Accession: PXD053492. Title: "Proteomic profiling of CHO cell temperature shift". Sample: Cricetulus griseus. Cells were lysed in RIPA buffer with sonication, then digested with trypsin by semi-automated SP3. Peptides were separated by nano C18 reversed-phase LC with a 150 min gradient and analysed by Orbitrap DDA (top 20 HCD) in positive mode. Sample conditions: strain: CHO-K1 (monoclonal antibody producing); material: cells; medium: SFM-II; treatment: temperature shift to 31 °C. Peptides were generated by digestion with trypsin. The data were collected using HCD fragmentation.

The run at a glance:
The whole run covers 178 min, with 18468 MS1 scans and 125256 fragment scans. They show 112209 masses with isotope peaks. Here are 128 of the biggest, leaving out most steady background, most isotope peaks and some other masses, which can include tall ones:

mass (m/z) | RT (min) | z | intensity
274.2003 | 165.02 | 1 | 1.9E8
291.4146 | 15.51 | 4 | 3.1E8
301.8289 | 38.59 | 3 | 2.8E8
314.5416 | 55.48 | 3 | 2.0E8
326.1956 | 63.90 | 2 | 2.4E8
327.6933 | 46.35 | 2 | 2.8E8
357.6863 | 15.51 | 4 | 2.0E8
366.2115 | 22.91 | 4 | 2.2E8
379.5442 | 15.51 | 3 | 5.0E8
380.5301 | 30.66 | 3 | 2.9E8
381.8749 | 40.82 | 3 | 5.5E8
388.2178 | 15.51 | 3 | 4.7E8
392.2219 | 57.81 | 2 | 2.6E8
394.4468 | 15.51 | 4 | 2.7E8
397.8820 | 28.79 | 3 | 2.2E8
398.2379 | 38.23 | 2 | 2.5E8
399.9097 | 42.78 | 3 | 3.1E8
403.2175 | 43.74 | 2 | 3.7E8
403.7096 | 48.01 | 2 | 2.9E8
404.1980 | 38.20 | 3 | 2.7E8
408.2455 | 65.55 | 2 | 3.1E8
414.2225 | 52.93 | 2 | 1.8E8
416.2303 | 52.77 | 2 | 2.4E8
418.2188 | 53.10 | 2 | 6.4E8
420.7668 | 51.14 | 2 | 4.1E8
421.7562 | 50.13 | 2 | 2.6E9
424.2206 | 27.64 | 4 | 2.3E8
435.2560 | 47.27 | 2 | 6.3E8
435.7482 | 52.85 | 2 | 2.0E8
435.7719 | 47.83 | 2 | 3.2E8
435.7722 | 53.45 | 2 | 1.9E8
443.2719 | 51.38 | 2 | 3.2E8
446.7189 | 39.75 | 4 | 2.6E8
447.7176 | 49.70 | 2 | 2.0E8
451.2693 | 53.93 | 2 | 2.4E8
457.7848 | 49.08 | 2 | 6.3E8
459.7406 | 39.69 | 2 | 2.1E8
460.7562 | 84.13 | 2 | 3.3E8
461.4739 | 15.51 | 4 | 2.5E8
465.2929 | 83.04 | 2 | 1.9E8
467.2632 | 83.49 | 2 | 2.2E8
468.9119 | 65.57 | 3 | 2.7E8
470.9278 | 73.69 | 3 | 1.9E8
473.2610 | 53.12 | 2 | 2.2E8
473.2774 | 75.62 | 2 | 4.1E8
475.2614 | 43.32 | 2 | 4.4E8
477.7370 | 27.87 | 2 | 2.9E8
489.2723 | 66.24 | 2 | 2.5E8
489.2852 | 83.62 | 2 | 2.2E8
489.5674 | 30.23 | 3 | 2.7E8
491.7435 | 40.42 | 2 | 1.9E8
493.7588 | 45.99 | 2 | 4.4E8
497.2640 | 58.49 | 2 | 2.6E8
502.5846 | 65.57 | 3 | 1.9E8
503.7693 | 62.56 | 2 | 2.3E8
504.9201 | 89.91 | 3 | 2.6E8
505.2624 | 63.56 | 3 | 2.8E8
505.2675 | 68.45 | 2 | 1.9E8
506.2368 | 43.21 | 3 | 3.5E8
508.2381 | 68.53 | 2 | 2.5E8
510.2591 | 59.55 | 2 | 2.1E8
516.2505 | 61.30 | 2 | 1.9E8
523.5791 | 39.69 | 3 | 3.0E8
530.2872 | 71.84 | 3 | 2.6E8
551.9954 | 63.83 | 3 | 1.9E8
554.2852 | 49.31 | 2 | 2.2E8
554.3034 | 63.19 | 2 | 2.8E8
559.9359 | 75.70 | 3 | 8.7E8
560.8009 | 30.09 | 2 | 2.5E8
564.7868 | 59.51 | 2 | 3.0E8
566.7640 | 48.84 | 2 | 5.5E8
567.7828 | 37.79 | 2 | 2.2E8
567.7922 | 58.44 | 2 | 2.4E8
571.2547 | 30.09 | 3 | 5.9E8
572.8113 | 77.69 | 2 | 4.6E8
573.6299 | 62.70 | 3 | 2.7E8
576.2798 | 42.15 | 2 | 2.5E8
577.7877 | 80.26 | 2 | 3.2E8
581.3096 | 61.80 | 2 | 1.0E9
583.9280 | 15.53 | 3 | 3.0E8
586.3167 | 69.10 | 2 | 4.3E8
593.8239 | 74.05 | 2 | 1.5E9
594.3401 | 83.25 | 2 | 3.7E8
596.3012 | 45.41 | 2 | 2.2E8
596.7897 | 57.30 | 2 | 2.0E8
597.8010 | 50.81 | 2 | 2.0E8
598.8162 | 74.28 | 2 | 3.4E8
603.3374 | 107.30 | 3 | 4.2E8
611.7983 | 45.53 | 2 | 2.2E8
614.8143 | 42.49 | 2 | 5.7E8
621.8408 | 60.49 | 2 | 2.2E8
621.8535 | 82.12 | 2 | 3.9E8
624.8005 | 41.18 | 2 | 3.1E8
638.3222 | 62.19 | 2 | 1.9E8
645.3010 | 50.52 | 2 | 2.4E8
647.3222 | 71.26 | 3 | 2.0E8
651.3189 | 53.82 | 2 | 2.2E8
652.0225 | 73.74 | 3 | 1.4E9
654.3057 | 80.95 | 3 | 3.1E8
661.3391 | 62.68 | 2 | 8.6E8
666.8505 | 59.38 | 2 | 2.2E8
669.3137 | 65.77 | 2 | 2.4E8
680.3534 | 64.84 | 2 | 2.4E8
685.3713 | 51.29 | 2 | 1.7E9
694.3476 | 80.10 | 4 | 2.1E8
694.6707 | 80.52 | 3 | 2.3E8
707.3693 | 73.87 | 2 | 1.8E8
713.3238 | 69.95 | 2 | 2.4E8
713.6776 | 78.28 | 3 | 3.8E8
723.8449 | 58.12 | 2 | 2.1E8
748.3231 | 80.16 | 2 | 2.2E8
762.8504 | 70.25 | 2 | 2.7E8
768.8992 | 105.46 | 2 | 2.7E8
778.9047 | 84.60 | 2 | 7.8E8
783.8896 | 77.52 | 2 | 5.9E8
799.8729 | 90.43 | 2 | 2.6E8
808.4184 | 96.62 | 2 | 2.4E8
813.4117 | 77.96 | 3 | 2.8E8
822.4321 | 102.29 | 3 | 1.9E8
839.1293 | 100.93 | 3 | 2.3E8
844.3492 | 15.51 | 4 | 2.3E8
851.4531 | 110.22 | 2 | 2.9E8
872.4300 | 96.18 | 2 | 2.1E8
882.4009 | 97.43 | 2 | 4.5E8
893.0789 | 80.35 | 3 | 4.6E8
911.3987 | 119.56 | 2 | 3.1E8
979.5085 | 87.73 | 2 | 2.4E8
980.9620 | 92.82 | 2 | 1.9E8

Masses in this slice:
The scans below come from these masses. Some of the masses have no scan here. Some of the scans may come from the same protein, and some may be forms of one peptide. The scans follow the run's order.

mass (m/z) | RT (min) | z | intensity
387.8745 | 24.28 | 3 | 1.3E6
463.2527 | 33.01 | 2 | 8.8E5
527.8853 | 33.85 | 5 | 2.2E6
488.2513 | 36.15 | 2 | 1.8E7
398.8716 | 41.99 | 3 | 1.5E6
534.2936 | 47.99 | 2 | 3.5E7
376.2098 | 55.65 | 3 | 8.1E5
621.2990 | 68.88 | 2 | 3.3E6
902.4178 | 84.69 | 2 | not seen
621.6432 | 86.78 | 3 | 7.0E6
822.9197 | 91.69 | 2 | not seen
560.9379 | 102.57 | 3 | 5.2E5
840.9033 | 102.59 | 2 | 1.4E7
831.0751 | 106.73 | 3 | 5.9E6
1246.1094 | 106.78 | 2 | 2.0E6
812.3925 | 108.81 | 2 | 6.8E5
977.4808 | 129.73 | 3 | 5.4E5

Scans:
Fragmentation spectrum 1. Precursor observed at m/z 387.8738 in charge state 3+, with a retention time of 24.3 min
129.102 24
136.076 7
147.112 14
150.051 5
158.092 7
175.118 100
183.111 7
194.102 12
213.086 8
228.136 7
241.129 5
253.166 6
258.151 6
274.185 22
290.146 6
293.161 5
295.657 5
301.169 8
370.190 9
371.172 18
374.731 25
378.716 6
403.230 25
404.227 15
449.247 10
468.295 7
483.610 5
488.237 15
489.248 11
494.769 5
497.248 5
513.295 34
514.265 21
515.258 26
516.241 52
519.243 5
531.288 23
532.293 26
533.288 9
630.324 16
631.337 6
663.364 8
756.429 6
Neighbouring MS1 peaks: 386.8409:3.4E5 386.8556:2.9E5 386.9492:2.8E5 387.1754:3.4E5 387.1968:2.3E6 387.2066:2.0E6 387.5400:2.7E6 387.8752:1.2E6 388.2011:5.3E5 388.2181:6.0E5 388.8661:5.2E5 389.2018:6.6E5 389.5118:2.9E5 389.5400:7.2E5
Peak labels: none
Top candidate: unidentified

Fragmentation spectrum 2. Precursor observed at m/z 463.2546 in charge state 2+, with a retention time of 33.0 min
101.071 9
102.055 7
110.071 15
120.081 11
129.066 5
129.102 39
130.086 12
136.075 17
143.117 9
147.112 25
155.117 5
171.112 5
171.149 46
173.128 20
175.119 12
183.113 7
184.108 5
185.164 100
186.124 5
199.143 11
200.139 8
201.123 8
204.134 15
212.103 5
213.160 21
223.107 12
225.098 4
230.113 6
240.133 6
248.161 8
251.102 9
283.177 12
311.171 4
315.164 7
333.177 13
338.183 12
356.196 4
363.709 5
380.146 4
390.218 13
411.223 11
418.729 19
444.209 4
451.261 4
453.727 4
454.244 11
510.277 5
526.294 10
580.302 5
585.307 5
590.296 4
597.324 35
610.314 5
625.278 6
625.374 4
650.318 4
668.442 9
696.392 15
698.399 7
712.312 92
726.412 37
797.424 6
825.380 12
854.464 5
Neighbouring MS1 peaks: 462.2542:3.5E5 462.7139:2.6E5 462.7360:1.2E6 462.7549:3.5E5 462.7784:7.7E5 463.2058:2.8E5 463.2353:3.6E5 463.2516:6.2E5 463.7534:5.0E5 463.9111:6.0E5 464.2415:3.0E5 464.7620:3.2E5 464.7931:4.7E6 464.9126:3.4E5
Peak labels:
mz,ion
129.10,y1-H2O
597.32,y5
147.11,y1
418.73,y8-H2O++
136.08,Imm-Y
696.39,y6
390.22,y7-H2O++
130.09,y1-NH3
454.24,parent-H2O++
411.22,y3
101.07,a2
248.16,y2
230.11,b3
212.10,b3-H2O
854.46,y8
129.07,b2
580.30,y5-NH3
311.17,b4-H2O
Top candidate: AGTVSVYTK
Reliability: 90%

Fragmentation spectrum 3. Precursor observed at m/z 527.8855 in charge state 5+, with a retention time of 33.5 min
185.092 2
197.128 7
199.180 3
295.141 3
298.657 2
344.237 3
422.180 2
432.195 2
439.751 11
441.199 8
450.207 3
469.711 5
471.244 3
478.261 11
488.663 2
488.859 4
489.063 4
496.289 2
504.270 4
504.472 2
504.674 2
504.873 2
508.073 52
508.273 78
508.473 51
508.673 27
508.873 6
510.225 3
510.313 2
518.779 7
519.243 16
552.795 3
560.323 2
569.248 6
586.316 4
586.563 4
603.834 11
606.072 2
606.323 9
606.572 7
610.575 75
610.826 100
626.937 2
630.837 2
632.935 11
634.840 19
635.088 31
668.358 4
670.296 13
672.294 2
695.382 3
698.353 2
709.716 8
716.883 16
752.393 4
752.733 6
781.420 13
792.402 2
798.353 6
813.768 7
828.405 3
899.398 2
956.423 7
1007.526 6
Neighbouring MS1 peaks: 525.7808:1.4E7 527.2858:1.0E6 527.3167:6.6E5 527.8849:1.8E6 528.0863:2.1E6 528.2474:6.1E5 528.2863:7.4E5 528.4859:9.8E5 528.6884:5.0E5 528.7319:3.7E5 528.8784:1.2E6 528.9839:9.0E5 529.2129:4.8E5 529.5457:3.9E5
Peak labels:
mz,ion
508.27,y22^5 iso1
508.07,y22^5
508.47,y22^5 iso2
508.67,y22^5 iso3
716.88,y12++
781.42,y20+++
439.75,y7++
478.26,y12+++
603.83,y10++
606.32,b6
709.72,y18+++
197.13,b2
813.77,y21+++
752.73,y19+++ iso1
752.39,y19+++
488.86,y21^5 iso1
668.36,y11++
489.06,y21^5 iso2
560.32,y9++
496.29,y8++
488.66,y21^5
Top candidate: VPPSQPRPESKPESQIPPQRPQR
Reliability: 90%
Probably mixed in: VGTQTFC(+57.02)SR/2 at m/z 528.25, with y3 422.18, y4 569.25, y5 670.30, y6 798.35, y7 899.40, y8 956.42

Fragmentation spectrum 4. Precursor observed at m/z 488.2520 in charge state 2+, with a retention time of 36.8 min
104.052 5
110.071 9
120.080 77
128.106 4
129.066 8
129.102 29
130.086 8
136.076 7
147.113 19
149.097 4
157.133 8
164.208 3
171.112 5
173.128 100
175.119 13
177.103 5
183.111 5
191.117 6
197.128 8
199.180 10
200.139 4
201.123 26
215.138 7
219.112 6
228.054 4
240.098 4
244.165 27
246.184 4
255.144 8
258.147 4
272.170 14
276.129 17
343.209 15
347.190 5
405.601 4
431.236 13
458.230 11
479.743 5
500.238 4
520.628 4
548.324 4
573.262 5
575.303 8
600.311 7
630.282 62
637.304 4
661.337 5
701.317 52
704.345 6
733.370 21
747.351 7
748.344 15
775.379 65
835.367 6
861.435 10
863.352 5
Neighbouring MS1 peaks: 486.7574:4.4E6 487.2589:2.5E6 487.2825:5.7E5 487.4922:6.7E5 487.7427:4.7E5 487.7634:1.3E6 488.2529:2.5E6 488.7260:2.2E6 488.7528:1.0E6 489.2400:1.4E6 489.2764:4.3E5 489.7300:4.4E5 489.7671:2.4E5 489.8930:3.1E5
Peak labels:
mz,ion
173.13,a2
775.38,y7
129.10,y1-H2O
244.17,a3
201.12,b2
147.11,y1
130.09,y1-NH3
575.30,y5
704.35,y6
479.74,parent-NH3++
347.19,y3
183.11,b2-H2O
258.15,y2-H2O
Top candidate: TVAELDAEK
Reliability: 99%

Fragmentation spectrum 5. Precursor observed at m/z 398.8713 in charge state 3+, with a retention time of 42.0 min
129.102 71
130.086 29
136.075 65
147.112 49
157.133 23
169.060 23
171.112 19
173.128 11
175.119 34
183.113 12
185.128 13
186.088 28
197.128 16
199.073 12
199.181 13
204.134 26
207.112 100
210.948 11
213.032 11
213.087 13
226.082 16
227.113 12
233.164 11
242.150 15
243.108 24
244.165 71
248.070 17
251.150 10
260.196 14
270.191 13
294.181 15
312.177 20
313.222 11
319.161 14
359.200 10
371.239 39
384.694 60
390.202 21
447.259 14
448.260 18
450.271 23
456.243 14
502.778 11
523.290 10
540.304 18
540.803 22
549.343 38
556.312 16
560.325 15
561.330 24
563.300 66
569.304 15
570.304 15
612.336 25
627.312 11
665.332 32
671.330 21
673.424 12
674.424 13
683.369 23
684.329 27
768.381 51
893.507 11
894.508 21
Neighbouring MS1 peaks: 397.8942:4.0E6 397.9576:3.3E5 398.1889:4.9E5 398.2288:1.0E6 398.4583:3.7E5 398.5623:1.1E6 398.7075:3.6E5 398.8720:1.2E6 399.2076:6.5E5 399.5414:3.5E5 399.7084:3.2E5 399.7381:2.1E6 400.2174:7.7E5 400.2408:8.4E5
Peak labels:
mz,ion
384.69,y6++
768.38,y6
175.12,y1
671.33,y5
312.18,y2
Top candidate: LNQAPDMLHR
Reliability: 80%
Other possibilities: something else, probability 20%

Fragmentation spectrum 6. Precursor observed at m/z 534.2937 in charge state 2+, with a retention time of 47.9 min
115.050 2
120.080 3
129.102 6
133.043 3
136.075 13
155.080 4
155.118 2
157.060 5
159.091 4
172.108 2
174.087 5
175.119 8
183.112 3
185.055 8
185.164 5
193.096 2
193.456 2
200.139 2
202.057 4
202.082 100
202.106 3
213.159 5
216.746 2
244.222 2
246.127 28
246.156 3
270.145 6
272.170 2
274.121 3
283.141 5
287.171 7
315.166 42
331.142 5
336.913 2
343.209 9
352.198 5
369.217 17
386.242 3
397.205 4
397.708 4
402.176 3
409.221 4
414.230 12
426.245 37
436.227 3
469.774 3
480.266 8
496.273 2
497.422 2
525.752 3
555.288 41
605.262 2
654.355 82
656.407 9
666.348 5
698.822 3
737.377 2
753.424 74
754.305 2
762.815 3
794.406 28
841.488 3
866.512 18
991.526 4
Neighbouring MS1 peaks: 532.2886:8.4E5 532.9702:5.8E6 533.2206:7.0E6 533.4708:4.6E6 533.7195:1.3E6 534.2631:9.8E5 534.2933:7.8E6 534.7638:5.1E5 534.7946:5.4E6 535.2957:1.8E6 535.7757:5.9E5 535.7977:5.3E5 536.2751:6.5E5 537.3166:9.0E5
Peak labels:
mz,ion
202.08,b2
654.36,y6
753.42,y7
315.17,b3
555.29,y5
426.25,y4
866.51,y8
414.23,b4
185.06,b2-NH3
175.12,y1
287.17,a3
213.16,internal-IV
174.09,a2
185.16,internal-IV-CO
352.20,y3-NH3
397.21,b4-NH3
409.22,y4-NH3
155.08,internal-GP
386.24,a4
272.17,y2
496.27,b5-NH3
Top candidate: SNIVVEGPPR
Reliability: 99%

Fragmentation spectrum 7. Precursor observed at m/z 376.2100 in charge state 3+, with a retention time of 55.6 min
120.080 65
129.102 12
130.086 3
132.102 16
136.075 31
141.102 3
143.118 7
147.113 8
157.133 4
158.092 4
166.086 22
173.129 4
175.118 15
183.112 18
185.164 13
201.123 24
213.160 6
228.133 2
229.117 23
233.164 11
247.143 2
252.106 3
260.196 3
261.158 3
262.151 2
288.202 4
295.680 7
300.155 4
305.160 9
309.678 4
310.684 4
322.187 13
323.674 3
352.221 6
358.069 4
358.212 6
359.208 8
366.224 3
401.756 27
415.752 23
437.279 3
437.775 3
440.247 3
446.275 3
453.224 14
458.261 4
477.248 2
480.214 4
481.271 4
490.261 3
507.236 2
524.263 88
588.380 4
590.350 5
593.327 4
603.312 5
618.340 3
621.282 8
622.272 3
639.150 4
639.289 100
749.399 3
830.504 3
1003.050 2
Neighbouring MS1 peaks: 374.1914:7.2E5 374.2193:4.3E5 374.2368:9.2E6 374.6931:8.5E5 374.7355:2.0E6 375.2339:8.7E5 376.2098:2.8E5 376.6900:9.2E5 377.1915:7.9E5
Peak labels:
mz,ion
120.08,Imm-F
415.75,b7++
166.09,y1
185.16,a2
359.21,b6++
213.16,b2
310.68,b5++
481.27,b8++
830.50,b7
323.67,y5-NH3++
Top candidate: VLNHRPIMF
Reliability: 55%
Other possibilities: something else, probability 45%

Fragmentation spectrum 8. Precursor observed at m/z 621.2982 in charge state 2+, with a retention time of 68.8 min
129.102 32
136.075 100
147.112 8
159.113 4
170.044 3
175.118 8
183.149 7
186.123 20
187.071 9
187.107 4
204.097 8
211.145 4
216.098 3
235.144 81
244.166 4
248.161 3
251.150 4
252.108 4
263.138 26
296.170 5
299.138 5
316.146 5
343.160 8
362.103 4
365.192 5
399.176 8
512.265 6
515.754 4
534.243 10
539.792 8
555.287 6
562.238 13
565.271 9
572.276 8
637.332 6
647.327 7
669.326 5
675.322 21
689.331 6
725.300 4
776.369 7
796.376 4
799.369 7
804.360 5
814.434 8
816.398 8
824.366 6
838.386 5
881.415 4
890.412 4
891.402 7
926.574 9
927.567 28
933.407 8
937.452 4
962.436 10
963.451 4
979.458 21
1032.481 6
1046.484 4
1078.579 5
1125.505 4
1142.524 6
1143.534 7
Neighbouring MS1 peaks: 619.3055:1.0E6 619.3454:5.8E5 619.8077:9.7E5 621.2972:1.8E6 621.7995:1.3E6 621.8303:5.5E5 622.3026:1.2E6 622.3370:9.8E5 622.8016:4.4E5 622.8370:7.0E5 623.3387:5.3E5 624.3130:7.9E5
Peak labels:
mz,ion
136.08,Imm-Y
235.14,a2
263.14,b2
979.46,y8
562.24,internal-YFNH
962.44,y8-NH3
187.07,y2-NH3
399.18,internal-FNH
816.40,y7
204.10,y2
1143.53,y9 iso1
799.37,y7-NH3
824.37,b6
1142.52,y9
555.29,y5
365.19,internal-NHI
669.33,y6
251.15,internal-HI
252.11,internal-NH
937.45,b7
796.38,a6
1125.51,y9-NH3
216.10,internal-TN
Top candidate: VYYFNHITNA
Reliability: 99%

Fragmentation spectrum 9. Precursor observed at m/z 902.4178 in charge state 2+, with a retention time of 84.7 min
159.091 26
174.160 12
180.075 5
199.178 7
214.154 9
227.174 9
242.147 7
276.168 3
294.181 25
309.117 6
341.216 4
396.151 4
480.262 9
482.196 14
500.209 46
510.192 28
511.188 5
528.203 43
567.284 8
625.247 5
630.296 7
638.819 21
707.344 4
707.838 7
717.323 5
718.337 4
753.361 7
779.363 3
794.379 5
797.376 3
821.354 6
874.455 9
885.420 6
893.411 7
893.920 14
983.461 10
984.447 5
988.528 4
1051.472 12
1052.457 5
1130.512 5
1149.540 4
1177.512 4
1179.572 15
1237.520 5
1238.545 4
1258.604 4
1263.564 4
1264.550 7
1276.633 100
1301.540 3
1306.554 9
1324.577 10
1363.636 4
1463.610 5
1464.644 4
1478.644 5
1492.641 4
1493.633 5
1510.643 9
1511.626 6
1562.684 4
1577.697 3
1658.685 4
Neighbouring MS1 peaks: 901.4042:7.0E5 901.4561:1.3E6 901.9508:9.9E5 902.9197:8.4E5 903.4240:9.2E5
Peak labels:
mz,ion
1276.63,y10
500.21,a5
528.20,b5
510.19,b5-H2O
159.09,Imm-W
294.18,y2
638.82,y10++
1179.57,y9
893.92,parent-NH3++
1051.47,b10
1324.58,b12
983.46,y7
480.26,y3
1306.55,b12-H2O
1510.64,b13
567.28,y4
893.41,parent-H2O++
753.36,y5
794.38,y13++
625.25,b6
1493.63,b13-H2O iso1
1492.64,b13-H2O
1258.60,y10-H2O
707.34,y11++
276.17,y2-H2O
Top candidate: SESSHPPVTEWSWFK
Reliability: 99%

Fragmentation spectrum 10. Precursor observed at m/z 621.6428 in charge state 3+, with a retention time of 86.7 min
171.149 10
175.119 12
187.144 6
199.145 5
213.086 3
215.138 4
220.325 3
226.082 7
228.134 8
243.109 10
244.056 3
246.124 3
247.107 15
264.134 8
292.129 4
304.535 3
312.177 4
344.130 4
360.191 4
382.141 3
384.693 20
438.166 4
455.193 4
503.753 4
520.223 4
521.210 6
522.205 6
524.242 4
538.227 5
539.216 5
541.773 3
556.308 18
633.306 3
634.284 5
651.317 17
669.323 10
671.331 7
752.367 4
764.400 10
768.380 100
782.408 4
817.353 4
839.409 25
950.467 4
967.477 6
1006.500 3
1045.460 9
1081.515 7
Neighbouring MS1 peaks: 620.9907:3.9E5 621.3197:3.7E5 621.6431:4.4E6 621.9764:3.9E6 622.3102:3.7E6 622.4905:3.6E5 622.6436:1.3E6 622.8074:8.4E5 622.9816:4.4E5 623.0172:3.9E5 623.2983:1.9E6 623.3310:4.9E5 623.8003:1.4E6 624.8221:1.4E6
Peak labels:
mz,ion
768.38,y6
839.41,y7
384.69,y6++
556.31,y4
651.32,b5-H2O
175.12,y1
669.32,b5
243.11,internal-NQ
764.40,b6-H2O
228.13,internal-LN
264.13,a2
671.33,y5
1081.52,y9
967.48,y8
187.14,internal-TL-CO
538.23,b4-H2O
539.22,b4-NH3
312.18,y2
215.14,internal-TL
782.41,b6
438.17,b3-NH3
292.13,b2
455.19,b3
344.13,internal-PDM
213.09,internal-PD
1006.50,b8-H2O
Top candidate: QYYTLLNQAPDMLHR
Reliability: 99%

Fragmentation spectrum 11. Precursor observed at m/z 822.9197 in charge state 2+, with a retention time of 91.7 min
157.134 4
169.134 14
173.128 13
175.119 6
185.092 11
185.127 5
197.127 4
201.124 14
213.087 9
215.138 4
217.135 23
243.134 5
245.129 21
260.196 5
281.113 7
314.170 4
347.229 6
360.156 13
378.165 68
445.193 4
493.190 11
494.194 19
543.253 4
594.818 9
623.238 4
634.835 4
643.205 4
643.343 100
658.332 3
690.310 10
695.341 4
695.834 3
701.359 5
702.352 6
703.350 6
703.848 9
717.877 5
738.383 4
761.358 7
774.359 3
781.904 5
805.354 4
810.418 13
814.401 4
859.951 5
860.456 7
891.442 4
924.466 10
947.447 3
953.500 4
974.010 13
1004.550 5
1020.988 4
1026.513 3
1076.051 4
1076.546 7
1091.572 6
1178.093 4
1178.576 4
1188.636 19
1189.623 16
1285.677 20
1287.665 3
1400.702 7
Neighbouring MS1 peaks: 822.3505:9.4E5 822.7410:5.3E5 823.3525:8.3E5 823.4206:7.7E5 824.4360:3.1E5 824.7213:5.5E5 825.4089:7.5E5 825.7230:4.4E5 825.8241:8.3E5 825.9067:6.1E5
Peak labels:
mz,ion
643.34,y12++
217.14,a2
245.13,b2
1285.68,y12
1188.64,y11
360.16,b3
594.82,y11++
1400.70,y13
347.23,y3
1091.57,y10
260.20,y2
1004.55,y9
814.40,parent-NH3++
634.84,y12-NH3++
Top candidate: LMDPPSNEAVMLSIK
Reliability: 99%

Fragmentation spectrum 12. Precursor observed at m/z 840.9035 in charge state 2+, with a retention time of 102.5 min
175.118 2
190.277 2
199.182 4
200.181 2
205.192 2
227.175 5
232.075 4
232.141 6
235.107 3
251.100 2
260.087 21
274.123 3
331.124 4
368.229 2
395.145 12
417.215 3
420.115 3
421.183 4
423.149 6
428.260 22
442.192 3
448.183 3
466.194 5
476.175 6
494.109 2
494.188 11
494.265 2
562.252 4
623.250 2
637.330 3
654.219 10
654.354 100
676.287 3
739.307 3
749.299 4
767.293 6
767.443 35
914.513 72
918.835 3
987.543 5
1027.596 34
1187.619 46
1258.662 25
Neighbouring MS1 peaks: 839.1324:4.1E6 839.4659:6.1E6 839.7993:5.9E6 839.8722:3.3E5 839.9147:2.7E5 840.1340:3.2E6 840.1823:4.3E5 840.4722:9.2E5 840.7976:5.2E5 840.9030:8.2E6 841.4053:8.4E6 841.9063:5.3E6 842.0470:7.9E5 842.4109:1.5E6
Peak labels:
mz,ion
654.35,y6
914.51,y8
1187.62,y10
767.44,y7
1027.60,y9
1258.66,y11
428.26,y4
260.09,b3
494.19,b5
654.22,b6
476.18,b5-H2O
232.14,y2
767.29,b7
423.15,b4
466.19,a5
232.08,internal-AC(+57.02)
749.30,b7-H2O
739.31,a7
235.11,internal-YA
274.12,internal-C(+57.02)I
637.33,y6-NH3
175.12,y1
Top candidate: SGDYAC(+57.02)IFLPEPVGR
Reliability: 99%

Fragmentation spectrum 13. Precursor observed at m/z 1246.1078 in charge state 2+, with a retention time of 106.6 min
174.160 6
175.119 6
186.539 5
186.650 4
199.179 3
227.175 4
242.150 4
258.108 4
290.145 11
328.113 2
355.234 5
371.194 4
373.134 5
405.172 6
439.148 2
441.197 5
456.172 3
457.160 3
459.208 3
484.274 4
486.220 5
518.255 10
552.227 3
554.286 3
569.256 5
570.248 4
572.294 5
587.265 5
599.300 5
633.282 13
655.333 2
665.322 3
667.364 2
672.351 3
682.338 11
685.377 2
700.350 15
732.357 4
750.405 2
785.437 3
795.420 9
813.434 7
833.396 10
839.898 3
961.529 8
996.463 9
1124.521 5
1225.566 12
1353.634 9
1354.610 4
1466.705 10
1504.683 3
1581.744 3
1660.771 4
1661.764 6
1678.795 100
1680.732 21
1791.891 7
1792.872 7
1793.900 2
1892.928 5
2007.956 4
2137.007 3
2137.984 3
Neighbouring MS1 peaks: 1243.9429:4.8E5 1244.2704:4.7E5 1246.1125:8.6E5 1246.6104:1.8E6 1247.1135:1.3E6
Peak labels:
mz,ion
1678.80,y14
700.35,b6
633.28,y5
1225.57,y10
290.15,y2
682.34,b6-H2O
1466.71,y12
518.26,y4
833.40,y7
996.46,y8
795.42,b7-H2O
1353.63,y11
813.43,b7
1791.89,y15
1661.76,y14-NH3
405.17,y3
175.12,y1
1892.93,y16
355.23,b3
373.13,internal-QED
1124.52,y9
486.22,internal-LQED
599.30,b5
732.36,y6
242.15,internal-LQ
484.27,b4
227.18,b2
2007.96,y17
258.11,internal-QE
1660.77,y14-H2O
371.19,internal-LQE
199.18,a2
2137.01,y18
785.44,a7
672.35,a6
459.21,internal-EDTL
839.90,y14++
1581.74,y13
Top candidate: ILQEDTLPDLQTQYTVDIDDR
Reliability: 99%

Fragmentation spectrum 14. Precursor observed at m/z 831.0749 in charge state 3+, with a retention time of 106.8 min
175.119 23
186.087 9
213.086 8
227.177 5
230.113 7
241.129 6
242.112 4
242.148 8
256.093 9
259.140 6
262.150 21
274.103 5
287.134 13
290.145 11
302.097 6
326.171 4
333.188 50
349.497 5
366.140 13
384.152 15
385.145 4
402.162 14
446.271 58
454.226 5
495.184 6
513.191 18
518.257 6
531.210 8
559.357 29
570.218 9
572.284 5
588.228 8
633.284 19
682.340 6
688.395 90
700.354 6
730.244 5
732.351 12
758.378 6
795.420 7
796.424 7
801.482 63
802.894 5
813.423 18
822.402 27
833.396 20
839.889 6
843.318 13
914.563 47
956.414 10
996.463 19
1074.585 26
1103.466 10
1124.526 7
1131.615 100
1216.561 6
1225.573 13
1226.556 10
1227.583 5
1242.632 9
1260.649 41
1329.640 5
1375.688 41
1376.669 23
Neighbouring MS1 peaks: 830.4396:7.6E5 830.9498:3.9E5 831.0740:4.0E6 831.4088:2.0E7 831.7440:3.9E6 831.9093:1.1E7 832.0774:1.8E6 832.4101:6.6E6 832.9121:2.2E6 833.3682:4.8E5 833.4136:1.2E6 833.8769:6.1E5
Same neutral mass as scan 13, at another charge and at about the same time. Recurring here: scan 13's y4, y5, y6, y7, y8, y9, y10 and y14++.
Peak labels:
mz,ion
175.12,y1
833.40,y7
996.46,y8
633.28,y5
813.42,b7
1225.57,y10
732.35,y6
290.15,y2
796.42,b7-NH3
1124.53,y9
795.42,b7-H2O
700.35,b6
682.34,b6-H2O
839.89,y14++
518.26,y4
227.18,b2
Top candidate: ILQEDTLPDLQTQYTVDIDDR
Reliability: 99%
Probably mixed in: GAGTDEGC(+57.02)LIEILASR/2 at m/z 831.41, with b3 186.09, y2 262.15, b4 287.13, y3 333.19, b5 402.16, y4 446.27, y5 559.36, b7 588.23, y6 688.40, y7 801.48, y8 914.56, b11 1103.47, y10 1131.62, b13 1329.64, y12 1375.69

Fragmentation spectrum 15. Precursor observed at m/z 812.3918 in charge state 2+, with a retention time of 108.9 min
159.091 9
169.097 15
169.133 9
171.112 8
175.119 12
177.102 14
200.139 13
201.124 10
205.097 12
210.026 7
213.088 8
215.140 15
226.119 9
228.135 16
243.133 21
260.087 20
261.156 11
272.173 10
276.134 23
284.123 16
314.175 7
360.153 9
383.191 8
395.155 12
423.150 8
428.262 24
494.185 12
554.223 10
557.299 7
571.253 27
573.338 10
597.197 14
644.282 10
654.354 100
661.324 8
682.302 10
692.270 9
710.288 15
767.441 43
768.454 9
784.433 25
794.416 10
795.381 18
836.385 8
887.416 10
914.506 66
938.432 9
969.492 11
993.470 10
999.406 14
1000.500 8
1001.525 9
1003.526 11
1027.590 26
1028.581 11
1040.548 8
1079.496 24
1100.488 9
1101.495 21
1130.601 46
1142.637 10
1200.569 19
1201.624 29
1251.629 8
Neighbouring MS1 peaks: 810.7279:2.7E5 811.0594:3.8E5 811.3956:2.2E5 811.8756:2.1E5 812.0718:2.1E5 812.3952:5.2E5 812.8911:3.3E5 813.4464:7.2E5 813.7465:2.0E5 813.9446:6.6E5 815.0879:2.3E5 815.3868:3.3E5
Relative to scan 12, the neutral mass is about 57.02 Da lighter. Shared peaks include that scan's b4, b5, y1, y4, y6, y7, y8 and y9. Moved by the same mass: scan 12's b6 to 597.20, y10 to 1130.60, y11 to 1201.62.
Peak labels:
mz,ion
654.35,y6
914.51,y8
1130.60,y10
767.44,y7
1201.62,y11
1027.59,y9
428.26,y4
260.09,b3
710.29,b7
597.20,b6
175.12,y1
494.19,b5
395.16,a4
692.27,b7-H2O
423.15,b4
383.19,internal-EPVG
557.30,y5
Top candidate: SGDYACIFLPEPVGR
Reliability: 99%

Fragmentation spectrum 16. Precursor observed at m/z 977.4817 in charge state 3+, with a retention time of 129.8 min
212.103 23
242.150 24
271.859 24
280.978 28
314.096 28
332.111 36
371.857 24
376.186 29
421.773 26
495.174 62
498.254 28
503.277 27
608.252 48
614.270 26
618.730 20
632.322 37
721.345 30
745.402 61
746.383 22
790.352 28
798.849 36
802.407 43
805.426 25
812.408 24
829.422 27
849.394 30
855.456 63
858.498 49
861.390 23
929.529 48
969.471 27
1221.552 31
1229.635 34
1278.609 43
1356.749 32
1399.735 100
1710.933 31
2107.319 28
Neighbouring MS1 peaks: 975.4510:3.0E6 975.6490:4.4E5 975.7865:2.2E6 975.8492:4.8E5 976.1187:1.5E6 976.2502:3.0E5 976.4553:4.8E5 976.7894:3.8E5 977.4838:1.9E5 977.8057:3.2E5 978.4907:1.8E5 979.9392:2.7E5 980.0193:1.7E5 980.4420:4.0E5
Peak labels:
mz,ion
1399.74,y12
855.46,y15++
495.17,b4
745.40,y6
858.50,y7
608.25,b5
632.32,y5
332.11,b3
1229.64,y10
849.39,b7
721.35,b6
314.10,b3-H2O
503.28,y4
242.15,internal-LQ
212.10,internal-PN
Top candidate: DSEYLLQENEPNVGLDQQLLEDLQK
Reliability: 99%

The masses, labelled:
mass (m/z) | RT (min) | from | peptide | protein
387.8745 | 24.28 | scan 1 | not assigned | -
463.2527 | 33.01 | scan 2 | AGTVSVYTK | NAD(P) transhydrogenase, mitochondrial (A0A8C2MVI4)
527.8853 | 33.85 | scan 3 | VPPSQPRPESKPESQIPPQRPQR | G3bp1
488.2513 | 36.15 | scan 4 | TVAELDAEK | NAD(P) transhydrogenase, mitochondrial (A0A8C2MVI4)
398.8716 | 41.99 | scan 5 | LNQAPDMLHR (uncertain) | G3bp1, if the peptide is right
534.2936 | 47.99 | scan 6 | SNIVVEGPPR | BSG
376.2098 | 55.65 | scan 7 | VLNHRPIMF (uncertain) | G3bp1, if the peptide is right
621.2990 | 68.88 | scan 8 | VYYFNHITNA | Peptidyl-prolyl cis-trans isomerase (G3H6F2)
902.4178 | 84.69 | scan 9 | SESSHPPVTEWSWFK | BSG
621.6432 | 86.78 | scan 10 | QYYTLLNQAPDMLHR | G3bp1
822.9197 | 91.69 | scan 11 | LMDPPSNEAVMLSIK | Dhx36
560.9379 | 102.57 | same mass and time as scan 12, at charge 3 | SGDYAC(+57.02)IFLPEPVGR | BSG
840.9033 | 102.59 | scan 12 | SGDYAC(+57.02)IFLPEPVGR | BSG
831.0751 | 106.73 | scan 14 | ILQEDTLPDLQTQYTVDIDDR | BSG
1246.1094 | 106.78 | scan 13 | ILQEDTLPDLQTQYTVDIDDR | BSG
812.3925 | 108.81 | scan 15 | SGDYACIFLPEPVGR | BSG
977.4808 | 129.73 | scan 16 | DSEYLLQENEPNVGLDQQLLEDLQK | Dhx36

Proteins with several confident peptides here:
- Scans 2 and 4: 2 peptides of NAD(P) transhydrogenase, mitochondrial (LOC100766566, A0A8C2MVI4). These scans cover residues 454-471 of its 1086 residues.
- Scans 3 and 10: 2 peptides of Ras GTPase-activating protein-binding protein 1 (G3bp1, A0A9J7JVX0). These scans cover residues 18-32 and 275-297 of its 465 residues. Scans 5 and 7 may belong here too.
- Scans 6, 9, 12, 13, 14 and 15: 4 peptides of Basigin (BSG, Q99PA3). These scans cover residues 40-85 and 107-121 of its 249 residues.
- Scans 11 and 16: 2 peptides of ATP-dependent DNA/RNA helicase DHX36 (Dhx36, A0A8C2M474). These scans cover residues 162-186 and 654-668 of its 1004 residues.